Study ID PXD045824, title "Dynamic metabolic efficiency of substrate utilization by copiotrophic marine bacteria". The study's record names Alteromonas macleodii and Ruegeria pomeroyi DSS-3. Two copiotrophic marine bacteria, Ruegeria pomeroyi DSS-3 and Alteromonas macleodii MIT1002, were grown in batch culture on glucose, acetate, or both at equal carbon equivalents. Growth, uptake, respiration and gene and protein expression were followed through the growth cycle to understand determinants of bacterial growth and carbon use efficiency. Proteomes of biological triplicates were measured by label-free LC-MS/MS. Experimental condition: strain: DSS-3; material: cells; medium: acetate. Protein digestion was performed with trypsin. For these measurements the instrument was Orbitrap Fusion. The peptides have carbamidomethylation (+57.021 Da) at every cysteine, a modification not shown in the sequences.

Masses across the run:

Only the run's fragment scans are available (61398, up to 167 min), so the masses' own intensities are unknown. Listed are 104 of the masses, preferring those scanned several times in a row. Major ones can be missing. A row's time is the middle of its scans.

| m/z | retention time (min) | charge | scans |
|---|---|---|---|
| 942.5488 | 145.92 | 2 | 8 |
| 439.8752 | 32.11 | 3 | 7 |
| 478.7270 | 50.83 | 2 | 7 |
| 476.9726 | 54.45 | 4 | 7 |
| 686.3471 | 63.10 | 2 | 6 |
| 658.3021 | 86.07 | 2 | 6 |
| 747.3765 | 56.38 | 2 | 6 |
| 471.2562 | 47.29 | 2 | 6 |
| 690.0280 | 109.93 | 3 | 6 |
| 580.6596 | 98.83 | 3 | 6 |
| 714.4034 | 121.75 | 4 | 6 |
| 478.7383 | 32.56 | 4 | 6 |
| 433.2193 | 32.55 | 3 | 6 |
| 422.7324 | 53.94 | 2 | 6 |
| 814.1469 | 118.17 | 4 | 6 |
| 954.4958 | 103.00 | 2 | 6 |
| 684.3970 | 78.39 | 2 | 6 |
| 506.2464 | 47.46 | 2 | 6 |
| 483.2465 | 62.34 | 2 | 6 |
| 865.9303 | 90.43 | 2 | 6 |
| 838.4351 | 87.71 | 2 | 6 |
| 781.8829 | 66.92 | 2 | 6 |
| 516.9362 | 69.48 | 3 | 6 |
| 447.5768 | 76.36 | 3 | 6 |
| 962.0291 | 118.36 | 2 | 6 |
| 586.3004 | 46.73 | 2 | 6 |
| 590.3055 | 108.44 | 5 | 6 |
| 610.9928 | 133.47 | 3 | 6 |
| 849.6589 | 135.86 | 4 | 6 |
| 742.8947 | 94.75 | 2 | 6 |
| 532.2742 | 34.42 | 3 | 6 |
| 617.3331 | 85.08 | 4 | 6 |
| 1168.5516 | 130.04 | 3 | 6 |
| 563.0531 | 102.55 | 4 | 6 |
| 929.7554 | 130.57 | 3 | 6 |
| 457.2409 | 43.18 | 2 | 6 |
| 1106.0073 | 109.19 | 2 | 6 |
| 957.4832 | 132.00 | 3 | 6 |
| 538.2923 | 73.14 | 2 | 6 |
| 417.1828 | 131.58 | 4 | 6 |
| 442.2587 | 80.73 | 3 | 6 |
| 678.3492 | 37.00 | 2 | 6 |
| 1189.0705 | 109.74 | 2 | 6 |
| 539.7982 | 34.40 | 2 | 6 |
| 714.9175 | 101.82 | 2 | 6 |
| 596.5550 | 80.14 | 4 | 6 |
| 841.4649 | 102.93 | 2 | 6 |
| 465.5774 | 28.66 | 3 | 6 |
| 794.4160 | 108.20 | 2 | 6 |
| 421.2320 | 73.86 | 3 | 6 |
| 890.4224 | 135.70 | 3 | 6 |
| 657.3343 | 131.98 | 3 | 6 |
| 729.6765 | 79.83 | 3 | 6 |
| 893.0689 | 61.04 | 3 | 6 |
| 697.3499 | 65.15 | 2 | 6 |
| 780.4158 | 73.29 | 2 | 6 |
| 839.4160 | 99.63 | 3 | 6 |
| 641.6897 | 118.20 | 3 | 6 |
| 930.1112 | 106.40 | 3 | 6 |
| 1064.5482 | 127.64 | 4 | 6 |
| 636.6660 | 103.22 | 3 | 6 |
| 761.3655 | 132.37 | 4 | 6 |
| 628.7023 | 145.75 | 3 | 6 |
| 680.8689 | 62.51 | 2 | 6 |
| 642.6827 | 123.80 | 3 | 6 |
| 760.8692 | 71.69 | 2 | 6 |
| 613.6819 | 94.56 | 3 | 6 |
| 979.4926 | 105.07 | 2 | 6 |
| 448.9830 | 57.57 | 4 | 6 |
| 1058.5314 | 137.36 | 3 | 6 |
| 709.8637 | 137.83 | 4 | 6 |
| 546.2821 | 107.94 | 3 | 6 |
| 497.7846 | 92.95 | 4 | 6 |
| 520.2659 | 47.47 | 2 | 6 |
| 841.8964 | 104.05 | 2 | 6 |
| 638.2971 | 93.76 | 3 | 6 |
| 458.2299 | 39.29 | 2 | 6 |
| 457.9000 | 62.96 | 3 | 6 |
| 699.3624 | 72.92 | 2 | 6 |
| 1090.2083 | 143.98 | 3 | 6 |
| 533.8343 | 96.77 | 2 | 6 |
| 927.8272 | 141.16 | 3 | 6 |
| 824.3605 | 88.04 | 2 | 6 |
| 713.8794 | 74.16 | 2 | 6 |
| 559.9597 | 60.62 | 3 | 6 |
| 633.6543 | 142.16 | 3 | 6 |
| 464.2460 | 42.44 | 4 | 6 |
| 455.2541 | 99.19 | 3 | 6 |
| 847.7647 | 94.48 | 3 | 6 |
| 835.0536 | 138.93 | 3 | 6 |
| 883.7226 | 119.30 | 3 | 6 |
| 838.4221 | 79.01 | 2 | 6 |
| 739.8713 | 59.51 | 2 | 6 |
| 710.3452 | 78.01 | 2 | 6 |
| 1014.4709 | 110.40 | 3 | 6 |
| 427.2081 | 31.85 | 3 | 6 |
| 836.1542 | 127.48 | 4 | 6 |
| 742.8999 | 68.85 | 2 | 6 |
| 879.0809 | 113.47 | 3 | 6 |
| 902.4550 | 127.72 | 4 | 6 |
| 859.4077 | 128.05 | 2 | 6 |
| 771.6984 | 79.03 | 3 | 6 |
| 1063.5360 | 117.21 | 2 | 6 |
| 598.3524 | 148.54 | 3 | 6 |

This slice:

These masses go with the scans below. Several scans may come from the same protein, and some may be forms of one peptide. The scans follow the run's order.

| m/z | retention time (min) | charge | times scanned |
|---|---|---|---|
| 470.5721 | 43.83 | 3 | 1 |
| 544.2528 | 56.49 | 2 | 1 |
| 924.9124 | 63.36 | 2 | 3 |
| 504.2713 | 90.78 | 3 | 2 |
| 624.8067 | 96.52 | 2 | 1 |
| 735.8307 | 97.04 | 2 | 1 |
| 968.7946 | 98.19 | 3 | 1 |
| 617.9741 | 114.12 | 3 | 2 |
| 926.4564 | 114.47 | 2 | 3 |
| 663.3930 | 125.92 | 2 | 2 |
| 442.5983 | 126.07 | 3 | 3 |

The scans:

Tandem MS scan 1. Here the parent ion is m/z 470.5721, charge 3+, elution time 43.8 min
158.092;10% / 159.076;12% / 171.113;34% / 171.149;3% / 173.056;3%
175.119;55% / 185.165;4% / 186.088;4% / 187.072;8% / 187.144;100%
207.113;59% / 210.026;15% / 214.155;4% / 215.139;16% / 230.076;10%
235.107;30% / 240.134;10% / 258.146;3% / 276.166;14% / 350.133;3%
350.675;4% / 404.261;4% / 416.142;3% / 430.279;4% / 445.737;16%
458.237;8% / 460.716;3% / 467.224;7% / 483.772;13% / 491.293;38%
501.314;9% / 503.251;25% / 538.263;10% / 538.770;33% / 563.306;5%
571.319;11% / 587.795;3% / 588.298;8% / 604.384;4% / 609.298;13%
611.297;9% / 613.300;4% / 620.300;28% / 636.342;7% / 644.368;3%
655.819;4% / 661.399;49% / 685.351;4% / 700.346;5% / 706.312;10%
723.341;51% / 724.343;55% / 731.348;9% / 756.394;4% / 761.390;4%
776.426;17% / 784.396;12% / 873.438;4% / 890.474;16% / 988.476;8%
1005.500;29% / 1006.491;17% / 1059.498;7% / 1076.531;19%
Ion assignments: -
Leading candidate: none found

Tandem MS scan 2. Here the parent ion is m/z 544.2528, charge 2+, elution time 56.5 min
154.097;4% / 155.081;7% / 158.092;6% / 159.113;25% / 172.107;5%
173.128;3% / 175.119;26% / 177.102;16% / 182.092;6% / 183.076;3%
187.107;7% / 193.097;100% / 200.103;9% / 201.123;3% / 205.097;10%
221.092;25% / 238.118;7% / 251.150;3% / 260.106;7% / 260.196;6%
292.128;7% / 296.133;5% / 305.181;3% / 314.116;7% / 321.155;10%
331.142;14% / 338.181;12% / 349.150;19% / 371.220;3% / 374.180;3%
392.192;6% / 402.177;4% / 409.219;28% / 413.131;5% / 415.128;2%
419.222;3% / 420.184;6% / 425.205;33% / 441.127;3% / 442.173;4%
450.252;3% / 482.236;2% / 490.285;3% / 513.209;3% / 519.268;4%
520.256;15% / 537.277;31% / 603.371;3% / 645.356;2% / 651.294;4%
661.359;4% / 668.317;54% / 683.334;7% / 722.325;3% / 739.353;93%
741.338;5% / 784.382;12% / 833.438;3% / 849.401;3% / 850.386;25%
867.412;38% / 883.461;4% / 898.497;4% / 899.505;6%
Ion assignments:
175.119 y1 +R
338.181 y2 +Y
409.219 y3 +A
537.277 y4 +Q
668.317 y5 +M
739.353 y6 +A
867.412 y7 +Q
221.092 b2 +GY
349.150 b3 +Q
420.184 b4 +A
158.092 y1-NH3
392.192 y3-NH3
519.268 y4-H2O
651.294 y5-NH3
722.325 y6-NH3
850.386 y7-NH3
331.142 b3-H2O
402.177 b4-H2O
193.097 a2
321.155 a3
172.107 int. QA-CO
200.103 int. QA
260.106 int. MQ
292.128 int. YQ
Leading candidate: GYQAMQAYR
Certainty: confident, 99%
Source protein: Serine acetyltransferase (cysE, Q5LR82)
Likely interfering peptide: SVSAHLTELK (2+), giving b2 187.107, y2 260.196, b5 482.236, y4 490.285, y5 603.371, y8 898.497

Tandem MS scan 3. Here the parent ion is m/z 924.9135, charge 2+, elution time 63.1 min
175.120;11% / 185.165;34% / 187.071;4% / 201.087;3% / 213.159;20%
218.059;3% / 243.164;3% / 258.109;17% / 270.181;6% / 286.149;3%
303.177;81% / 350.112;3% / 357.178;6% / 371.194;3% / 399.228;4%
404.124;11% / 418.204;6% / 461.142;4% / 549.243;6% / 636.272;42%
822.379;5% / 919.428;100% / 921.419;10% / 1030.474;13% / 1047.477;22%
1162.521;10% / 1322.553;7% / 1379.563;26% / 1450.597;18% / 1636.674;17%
Ion assignments:
175.120 y1 +R
303.177 y2 +Q
418.204 y3 +D
549.243 y4 +M
636.272 y5 +S
822.379 y7 +SV
919.428 y8 +P
1047.477 y9 +Q
1162.521 y10 +D
1322.553 y11 +C
1379.563 y12 +G
1450.597 y13 +A
1636.674 y15 +GE
213.159 b2 +IV
270.181 b3 +G
399.228 b4 +E
286.149 y2-NH3
1030.474 y9-NH3
185.165 a2
187.071 int. GE
201.087 int. EA
218.059 int. GC
258.109 int. GEA
357.178 int. VGEA
371.194 int. PSVS
404.124 int. CDQ
461.142 int. GCDQ
Leading candidate: IVGEAGCDQPSVSMDQR
Certainty: confident, 99%
Source protein: Serine acetyltransferase (cysE, Q5LR82)

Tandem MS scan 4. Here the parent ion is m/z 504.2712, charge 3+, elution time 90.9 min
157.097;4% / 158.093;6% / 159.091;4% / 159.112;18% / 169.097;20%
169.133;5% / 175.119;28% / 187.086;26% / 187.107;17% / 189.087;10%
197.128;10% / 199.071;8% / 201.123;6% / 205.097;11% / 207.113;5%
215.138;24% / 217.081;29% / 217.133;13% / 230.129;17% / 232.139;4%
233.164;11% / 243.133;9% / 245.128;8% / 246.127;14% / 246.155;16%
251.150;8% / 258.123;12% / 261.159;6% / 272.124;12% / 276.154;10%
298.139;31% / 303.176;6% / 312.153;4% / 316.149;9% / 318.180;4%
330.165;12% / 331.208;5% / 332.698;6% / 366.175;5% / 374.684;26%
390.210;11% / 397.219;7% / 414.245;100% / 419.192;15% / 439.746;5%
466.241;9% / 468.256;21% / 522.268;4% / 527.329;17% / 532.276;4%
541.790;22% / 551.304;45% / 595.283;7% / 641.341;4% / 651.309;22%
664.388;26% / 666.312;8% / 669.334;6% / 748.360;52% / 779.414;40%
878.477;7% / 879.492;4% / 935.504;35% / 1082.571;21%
Ion assignments:
175.119 y1 +R
246.155 y2 +A
414.245 y4 +PA
551.304 y5 +H
276.154 y5^2
664.388 y6 +I
332.698 y6^2
779.414 y7 +D
390.210 y7^2
878.477 y8 +V
439.746 y8^2
935.504 y9 +G
468.256 y9^2
1082.571 y10 +F
541.790 y10^2
187.107 b2 +VS
316.149 b3 +E
158.093 y1-NH3
397.219 y4-NH3
169.097 b2-H2O
298.139 b3-H2O
159.112 a2
157.097 int. GV
189.087 int. SE-CO
199.071 int. SE-H2O
205.097 int. FG
215.138 int. EI-CO
217.081 int. SE
233.164 int. IF-CO
243.133 int. EI
251.150 int. IH
261.159 int. IF
272.124 int. GVD
312.153 int. SEI-H2O
318.180 int. IFG
330.165 int. SEI
366.175 int. DIH
419.192 int. FGVD
Leading candidate: VSEIFGVDIHPAAR
Certainty: confident, 99%
Source protein: Serine acetyltransferase (cysE, Q5LR82)

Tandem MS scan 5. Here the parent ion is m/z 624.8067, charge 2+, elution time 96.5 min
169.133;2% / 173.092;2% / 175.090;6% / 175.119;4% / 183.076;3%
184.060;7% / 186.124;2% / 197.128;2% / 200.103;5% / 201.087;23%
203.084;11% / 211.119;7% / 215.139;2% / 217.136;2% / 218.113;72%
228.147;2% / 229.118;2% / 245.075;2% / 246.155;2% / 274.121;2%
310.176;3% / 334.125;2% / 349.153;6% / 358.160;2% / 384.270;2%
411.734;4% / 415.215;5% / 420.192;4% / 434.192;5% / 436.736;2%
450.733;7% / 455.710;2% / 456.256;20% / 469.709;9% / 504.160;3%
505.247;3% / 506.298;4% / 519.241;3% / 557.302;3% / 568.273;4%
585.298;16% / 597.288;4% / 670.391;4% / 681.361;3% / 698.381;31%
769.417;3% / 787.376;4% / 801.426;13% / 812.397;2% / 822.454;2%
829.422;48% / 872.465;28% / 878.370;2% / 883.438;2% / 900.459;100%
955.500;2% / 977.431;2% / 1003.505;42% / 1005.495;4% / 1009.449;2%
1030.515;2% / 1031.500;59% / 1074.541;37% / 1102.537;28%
Ion assignments:
218.113 y2 +AQ
349.153 y3 +M
420.192 y4 +A
228.147 b2 +AR
456.256 b4 +ID
585.298 b5 +E
698.381 b6 +L
829.422 b7 +M
415.215 b7^2
900.459 b8 +A
450.733 b8^2
1031.500 b9 +M
1102.537 b10 +A
200.103 y2-H2O
201.087 y2-NH3
211.119 b2-NH3
568.273 b5-NH3
681.361 b6-NH3
812.397 b7-NH3
883.438 b8-NH3
557.302 a5
670.391 a6
801.426 a7
872.465 a8
1003.505 a9
1074.541 a10
175.090 int. MA-CO
203.084 int. MA
229.118 int. ID
245.075 int. DE
274.121 int. AMA
334.125 int. MAM
358.160 int. IDE
Leading candidate: ARIDELMAMAQ
Certainty: confident, 99%
Source protein: Lysozyme inhibitor LprI-like N-terminal domain-containing protein (SPO3347, Q5LN65)

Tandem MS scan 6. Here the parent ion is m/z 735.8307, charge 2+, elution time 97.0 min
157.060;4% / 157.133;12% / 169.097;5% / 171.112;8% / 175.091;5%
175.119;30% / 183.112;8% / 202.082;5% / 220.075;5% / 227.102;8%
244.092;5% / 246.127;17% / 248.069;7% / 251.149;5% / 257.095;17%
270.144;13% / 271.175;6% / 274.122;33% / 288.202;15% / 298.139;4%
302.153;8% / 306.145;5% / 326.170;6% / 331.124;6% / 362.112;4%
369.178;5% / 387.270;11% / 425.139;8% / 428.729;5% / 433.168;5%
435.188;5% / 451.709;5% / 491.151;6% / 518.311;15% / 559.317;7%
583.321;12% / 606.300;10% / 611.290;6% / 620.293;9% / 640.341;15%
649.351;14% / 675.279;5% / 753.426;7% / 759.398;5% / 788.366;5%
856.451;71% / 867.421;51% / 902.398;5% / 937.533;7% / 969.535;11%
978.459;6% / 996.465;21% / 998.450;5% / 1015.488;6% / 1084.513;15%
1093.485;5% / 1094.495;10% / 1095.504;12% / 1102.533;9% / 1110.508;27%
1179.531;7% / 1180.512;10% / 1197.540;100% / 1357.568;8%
Ion assignments:
175.119 y1 +R
288.202 y2 +L
387.270 y3 +V
518.311 y4 +M
649.351 y5 +M
867.421 y7 +MS
996.465 y8 +E
1110.508 y9 +N
1197.540 y10 +S
1357.568 y11 +C
274.122 b2 +LC
271.175 y2-NH3
978.459 y8-H2O
1093.485 y9-NH3
1179.531 y10-H2O
1180.512 y10-NH3
246.127 a2
202.082 int. SN
220.075 int. CS-CO
244.092 int. NE
248.069 int. CS
331.124 int. SNE
362.112 int. CSN
491.151 int. CSNE
Leading candidate: LCSNEMSMMVLR
Certainty: confident, 99%
Source protein: Serine acetyltransferase (cysE, Q5LR82)
Likely interfering peptide: DGDHIHLNLSHLPAEALAER (3+), giving b4 425.139, y5 559.317, b6 675.279, y7 759.398, b7 788.366, y8 856.451, y9 969.535, b9 1015.488

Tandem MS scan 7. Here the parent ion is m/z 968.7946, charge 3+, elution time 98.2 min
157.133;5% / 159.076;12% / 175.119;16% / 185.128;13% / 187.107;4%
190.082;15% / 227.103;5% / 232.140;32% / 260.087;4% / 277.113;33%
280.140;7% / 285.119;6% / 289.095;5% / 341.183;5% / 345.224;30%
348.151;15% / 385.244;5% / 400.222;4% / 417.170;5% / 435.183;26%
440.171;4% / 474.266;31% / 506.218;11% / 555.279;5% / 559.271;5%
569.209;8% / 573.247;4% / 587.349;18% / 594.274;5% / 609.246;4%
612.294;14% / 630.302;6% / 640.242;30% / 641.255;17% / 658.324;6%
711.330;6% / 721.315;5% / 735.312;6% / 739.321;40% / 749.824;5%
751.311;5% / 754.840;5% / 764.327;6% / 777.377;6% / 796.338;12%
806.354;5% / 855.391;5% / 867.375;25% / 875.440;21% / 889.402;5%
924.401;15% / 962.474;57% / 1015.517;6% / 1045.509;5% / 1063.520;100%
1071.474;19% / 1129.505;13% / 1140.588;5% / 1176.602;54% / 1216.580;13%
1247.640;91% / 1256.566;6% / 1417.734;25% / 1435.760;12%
Ion assignments:
175.119 y1 +R
232.140 y2 +G
345.224 y3 +L
474.266 y4 +E
587.349 y5 +I
875.440 y7 +CQ
962.474 y8 +S
1063.520 y9 +T
1176.602 y10 +I
1247.640 y11 +A
1417.734 y13 +GI
280.140 b3 +AAH
440.171 b4 +C
569.209 b5 +E
739.321 b7 +AV
796.338 b8 +G
867.375 b9 +A
924.401 b10 +G
1071.474 b11 +F
1045.509 y9-H2O
735.312 b17-H2O^2
157.133 int. IA-CO
159.076 int. GT
185.128 int. IA
289.095 int. CQ
Leading candidate: AAHCEAVGAGFGGGSGTGIAITSCQIELGR
Certainty: confident, 99%
Source protein: Lysozyme inhibitor LprI-like N-terminal domain-containing protein (SPO3347, Q5LN65)

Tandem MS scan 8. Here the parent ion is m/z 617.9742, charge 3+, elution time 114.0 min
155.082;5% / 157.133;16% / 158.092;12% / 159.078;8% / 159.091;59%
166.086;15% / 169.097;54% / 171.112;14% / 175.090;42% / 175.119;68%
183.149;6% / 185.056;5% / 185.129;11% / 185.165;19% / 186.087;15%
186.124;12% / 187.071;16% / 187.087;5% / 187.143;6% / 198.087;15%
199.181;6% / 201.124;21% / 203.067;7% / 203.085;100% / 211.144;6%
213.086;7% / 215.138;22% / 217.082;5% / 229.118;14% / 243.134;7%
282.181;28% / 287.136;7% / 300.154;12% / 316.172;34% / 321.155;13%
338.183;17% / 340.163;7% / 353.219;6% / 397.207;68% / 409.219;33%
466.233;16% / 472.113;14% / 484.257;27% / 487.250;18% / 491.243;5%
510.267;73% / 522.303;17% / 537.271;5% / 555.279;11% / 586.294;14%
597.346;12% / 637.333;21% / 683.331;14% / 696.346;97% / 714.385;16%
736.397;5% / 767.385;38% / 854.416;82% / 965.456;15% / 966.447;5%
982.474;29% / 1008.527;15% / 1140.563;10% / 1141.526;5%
Ion assignments:
175.119 y1 +R
338.183 y2 +Y
409.219 y3 +A
510.267 y4 +T
696.346 y5 +W
767.385 y6 +A
854.416 y7 +S
982.474 y8 +Q
203.085 b2 +MA
316.172 b3 +L
484.257 b5 +PA
597.346 b6 +L
158.092 y1-NH3
321.155 y2-NH3
340.163 y5-NH3^2
965.456 y8-NH3
175.090 a2
157.133 int. AL-CO
159.078 int. SA
169.097 int. PA
183.149 int. LP-CO
185.056 int. DS-H2O
185.129 int. AL
201.124 int. LD-CO
203.067 int. DS
211.144 int. LP
229.118 int. LD
282.181 int. ALP
287.136 int. SAQ
300.154 int. ALD
353.219 int. ALPA
397.207 int. PALD
555.279 int. PALDSA
159.091 Imm-W
Leading candidate: MALPALDSAQSAWTAYR
Certainty: confident, 99%
Source protein: Lysozyme inhibitor LprI-like N-terminal domain-containing protein (SPO3347, Q5LN65)

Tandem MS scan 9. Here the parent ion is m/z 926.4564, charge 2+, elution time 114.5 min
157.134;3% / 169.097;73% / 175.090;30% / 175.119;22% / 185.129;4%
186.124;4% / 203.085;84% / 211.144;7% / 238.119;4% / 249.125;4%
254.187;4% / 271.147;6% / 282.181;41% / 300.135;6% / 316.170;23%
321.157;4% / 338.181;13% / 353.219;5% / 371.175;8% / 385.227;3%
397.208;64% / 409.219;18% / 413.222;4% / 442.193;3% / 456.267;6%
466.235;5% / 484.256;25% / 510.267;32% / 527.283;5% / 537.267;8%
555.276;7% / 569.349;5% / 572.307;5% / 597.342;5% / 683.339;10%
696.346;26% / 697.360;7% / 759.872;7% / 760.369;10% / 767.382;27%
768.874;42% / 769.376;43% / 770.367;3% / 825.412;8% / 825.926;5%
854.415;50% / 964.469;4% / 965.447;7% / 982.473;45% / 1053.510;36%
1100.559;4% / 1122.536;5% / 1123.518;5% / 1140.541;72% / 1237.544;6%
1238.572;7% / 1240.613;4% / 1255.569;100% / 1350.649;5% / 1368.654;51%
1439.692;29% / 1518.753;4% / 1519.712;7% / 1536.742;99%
The same neutral mass as scan 8, at another charge and at about the same time. Shared peaks include that scan's y1, y2, y3, y4, y5, y6, y7 and y8.
Ion assignments:
175.119 y1 +R
338.181 y2 +Y
409.219 y3 +A
510.267 y4 +T
696.346 y5 +W
767.382 y6 +A
854.415 y7 +S
982.473 y8 +Q
1053.510 y9 +A
1140.541 y10 +S
1255.569 y11 +D
1368.654 y12 +L
1439.692 y13 +A
1536.742 y14 +P
768.874 y14^2
825.412 y15^2 +L
203.085 b2 +MA
316.170 b3 +L
413.222 b4 +P
484.256 b5 +A
597.342 b6 +L
321.157 y2-NH3
964.469 y8-H2O
965.447 y8-NH3
1122.536 y10-H2O
1123.518 y10-NH3
1350.649 y12-H2O
1519.712 y14-NH3
759.872 y14-H2O^2
175.090 a2
385.227 a4
569.349 a6
157.134 int. AL-CO
169.097 int. PA
185.129 int. AL
211.144 int. LP
282.181 int. ALP
353.219 int. ALPA
397.208 int. PALD
555.276 int. PALDSA
760.369 y14-H2O^2 M+1
769.376 y14^2 M+1
Leading candidate: MALPALDSAQSAWTAYR
Certainty: confident, 99%
Source protein: Lysozyme inhibitor LprI-like N-terminal domain-containing protein (SPO3347, Q5LN65)

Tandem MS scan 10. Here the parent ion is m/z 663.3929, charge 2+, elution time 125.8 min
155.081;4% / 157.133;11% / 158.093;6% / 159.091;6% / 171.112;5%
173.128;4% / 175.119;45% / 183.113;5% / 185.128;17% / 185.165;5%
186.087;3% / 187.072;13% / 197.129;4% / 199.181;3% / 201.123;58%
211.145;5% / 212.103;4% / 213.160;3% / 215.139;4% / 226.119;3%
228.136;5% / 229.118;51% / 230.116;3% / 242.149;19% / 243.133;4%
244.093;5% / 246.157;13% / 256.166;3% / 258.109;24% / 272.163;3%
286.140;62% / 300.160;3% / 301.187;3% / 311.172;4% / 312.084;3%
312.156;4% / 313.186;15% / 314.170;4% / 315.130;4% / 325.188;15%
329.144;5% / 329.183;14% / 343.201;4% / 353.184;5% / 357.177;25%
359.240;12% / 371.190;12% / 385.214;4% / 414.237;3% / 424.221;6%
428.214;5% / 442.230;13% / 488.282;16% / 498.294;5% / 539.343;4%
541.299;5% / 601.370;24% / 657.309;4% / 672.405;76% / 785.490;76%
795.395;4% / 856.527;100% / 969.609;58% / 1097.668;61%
Ion assignments:
175.119 y1 +R
246.157 y2 +A
359.240 y3 +I
488.282 y4 +E
601.370 y5 +L
672.405 y6 +A
785.490 y7 +I
856.527 y8 +A
969.609 y9 +L
1097.668 y11 +GA
229.118 b2 +VE
286.140 b3 +G
357.177 b4 +A
541.299 b6 +LA
158.093 y1-NH3
201.123 a2
329.183 a4
157.133 int. AL-CO
185.128 int. AL
187.072 int. EG
215.139 int. LE-CO
242.149 int. GAL
243.133 int. LE
256.166 int. ALA
258.109 int. EGA
313.186 int. GALA
314.170 int. ALE
371.190 int. EGAL
Leading candidate: VEGALAIALEIAR
Certainty: confident, 99%
Source protein: Lysozyme inhibitor LprI-like N-terminal domain-containing protein (SPO3347, Q5LN65)

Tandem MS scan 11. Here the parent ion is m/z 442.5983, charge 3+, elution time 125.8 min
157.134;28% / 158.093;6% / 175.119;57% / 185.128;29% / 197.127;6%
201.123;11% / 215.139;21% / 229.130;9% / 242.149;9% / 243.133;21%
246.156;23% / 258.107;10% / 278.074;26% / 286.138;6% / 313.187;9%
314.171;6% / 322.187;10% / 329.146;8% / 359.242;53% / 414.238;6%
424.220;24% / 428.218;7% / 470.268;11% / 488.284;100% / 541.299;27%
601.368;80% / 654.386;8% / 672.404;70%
The same neutral mass as scan 10, in a different charge state and at about the same time. Recurring here: that scan's b3, b6, y1, y2, y3, y4, y5 and y6.
Ion assignments:
175.119 y1 +R
246.156 y2 +A
359.242 y3 +I
488.284 y4 +E
601.368 y5 +L
672.404 y6 +A
286.138 b3 +VEG
470.268 b5 +AL
541.299 b6 +A
654.386 b7 +I
158.093 y1-NH3
229.130 y2-NH3
201.123 a2
157.134 int. AL-CO
185.128 int. AL
215.139 int. LE-CO
242.149 int. GAL
243.133 int. LE
258.107 int. EGA
313.187 int. GALA
314.171 int. ALE
Leading candidate: VEGALAIALEIAR
Certainty: confident, 99%
Source protein: Lysozyme inhibitor LprI-like N-terminal domain-containing protein (SPO3347, Q5LN65)

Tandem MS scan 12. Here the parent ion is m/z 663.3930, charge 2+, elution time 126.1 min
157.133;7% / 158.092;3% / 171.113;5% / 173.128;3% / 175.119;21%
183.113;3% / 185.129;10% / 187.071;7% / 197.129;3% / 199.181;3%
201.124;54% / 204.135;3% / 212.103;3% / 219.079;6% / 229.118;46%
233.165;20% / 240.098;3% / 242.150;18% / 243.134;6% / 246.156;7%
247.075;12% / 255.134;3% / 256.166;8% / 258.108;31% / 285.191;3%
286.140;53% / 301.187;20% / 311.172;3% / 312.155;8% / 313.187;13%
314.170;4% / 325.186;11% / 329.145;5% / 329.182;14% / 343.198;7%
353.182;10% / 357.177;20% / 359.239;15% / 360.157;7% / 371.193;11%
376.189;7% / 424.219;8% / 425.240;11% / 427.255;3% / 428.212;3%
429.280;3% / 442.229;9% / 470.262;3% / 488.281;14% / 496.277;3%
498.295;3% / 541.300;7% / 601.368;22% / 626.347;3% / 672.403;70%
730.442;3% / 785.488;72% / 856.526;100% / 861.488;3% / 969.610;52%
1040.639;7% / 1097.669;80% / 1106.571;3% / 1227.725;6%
The same precursor as scan 10 and at about the same time. The peaks in common include that scan's y3, y4, y5, y6, y7, y8, y9 and y11.
Ion assignments:
175.119 y1 +R
246.156 y2 +A
359.239 y3 +I
488.281 y4 +E
601.368 y5 +L
672.403 y6 +A
785.488 y7 +I
856.526 y8 +A
969.610 y9 +L
1040.639 y10 +A
1097.669 y11 +G
229.118 b2 +VE
286.140 b3 +G
357.177 b4 +A
470.262 b5 +L
541.300 b6 +A
158.092 y1-NH3
201.124 a2
329.182 a4
157.133 int. AL-CO
185.129 int. AL
187.071 int. EG
240.098 int. EGA-H2O
242.150 int. GAL
243.134 int. LE
256.166 int. ALA
258.108 int. EGA
313.187 int. GALA
314.170 int. ALE
371.193 int. EGAL
427.255 int. IALE
Leading candidate: VEGALAIALEIAR
Certainty: confident, 99%
Source protein: Lysozyme inhibitor LprI-like N-terminal domain-containing protein (SPO3347, Q5LN65)

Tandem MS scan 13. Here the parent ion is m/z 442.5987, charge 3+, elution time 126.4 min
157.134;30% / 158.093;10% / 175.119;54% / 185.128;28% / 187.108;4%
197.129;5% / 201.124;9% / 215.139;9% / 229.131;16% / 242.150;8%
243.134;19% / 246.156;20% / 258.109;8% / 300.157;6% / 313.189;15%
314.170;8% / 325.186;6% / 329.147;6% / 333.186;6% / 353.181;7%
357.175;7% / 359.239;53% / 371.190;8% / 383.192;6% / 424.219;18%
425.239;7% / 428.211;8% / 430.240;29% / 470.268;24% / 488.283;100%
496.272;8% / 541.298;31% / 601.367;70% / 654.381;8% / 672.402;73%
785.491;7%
The same precursor as scan 11. The peaks in common include that scan's b6, b7, y1, y2, y3, y4, y5 and y6.
Ion assignments:
175.119 y1 +R
246.156 y2 +A
359.239 y3 +I
488.283 y4 +E
601.367 y5 +L
672.402 y6 +A
785.491 y7 +I
357.175 b4
541.298 b6 +LA
654.381 b7 +I
158.093 y1-NH3
229.131 y2-NH3
201.124 a2
157.134 int. AL-CO
185.128 int. AL
215.139 int. LE-CO
242.150 int. GAL
243.134 int. LE
258.109 int. EGA
313.189 int. GALA
314.170 int. ALE
371.190 int. EGAL
Leading candidate: VEGALAIALEIAR
Certainty: confident, 99%
Source protein: Lysozyme inhibitor LprI-like N-terminal domain-containing protein (SPO3347, Q5LN65)

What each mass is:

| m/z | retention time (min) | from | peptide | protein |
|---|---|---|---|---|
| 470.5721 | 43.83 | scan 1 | unknown | - |
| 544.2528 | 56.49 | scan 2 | GYQAMQAYR | cysE |
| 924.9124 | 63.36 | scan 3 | IVGEAGCDQPSVSMDQR | cysE |
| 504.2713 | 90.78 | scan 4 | VSEIFGVDIHPAAR | cysE |
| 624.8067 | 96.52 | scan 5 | ARIDELMAMAQ | Lysozyme inhibitor LprI-like N-terminal domain-containing protein (Q5LN65) |
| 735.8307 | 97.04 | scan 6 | LCSNEMSMMVLR | cysE |
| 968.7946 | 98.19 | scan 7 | AAHCEAVGAGFGGGSGTGIAITSCQIELGR | Lysozyme inhibitor LprI-like N-terminal domain-containing protein (Q5LN65) |
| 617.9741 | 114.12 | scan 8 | MALPALDSAQSAWTAYR | Lysozyme inhibitor LprI-like N-terminal domain-containing protein (Q5LN65) |
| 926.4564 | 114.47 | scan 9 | MALPALDSAQSAWTAYR | Lysozyme inhibitor LprI-like N-terminal domain-containing protein (Q5LN65) |
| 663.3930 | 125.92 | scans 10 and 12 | VEGALAIALEIAR | Lysozyme inhibitor LprI-like N-terminal domain-containing protein (Q5LN65) |
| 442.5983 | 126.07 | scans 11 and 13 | VEGALAIALEIAR | Lysozyme inhibitor LprI-like N-terminal domain-containing protein (Q5LN65) |

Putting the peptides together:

- Scans 2, 3, 4 and 6: 4 peptides of Serine acetyltransferase (cysE, Q5LR82). These scans cover residues 58-69, 112-120, 141-154 and 248-264 of its 270 residues.
- Scans 5, 7, 8, 9, 10, 11, 12 and 13: 4 peptides of Lysozyme inhibitor LprI-like N-terminal domain-containing protein (SPO3347, Q5LN65). These scans cover residues 45-57 and 71-128 of its 128 residues.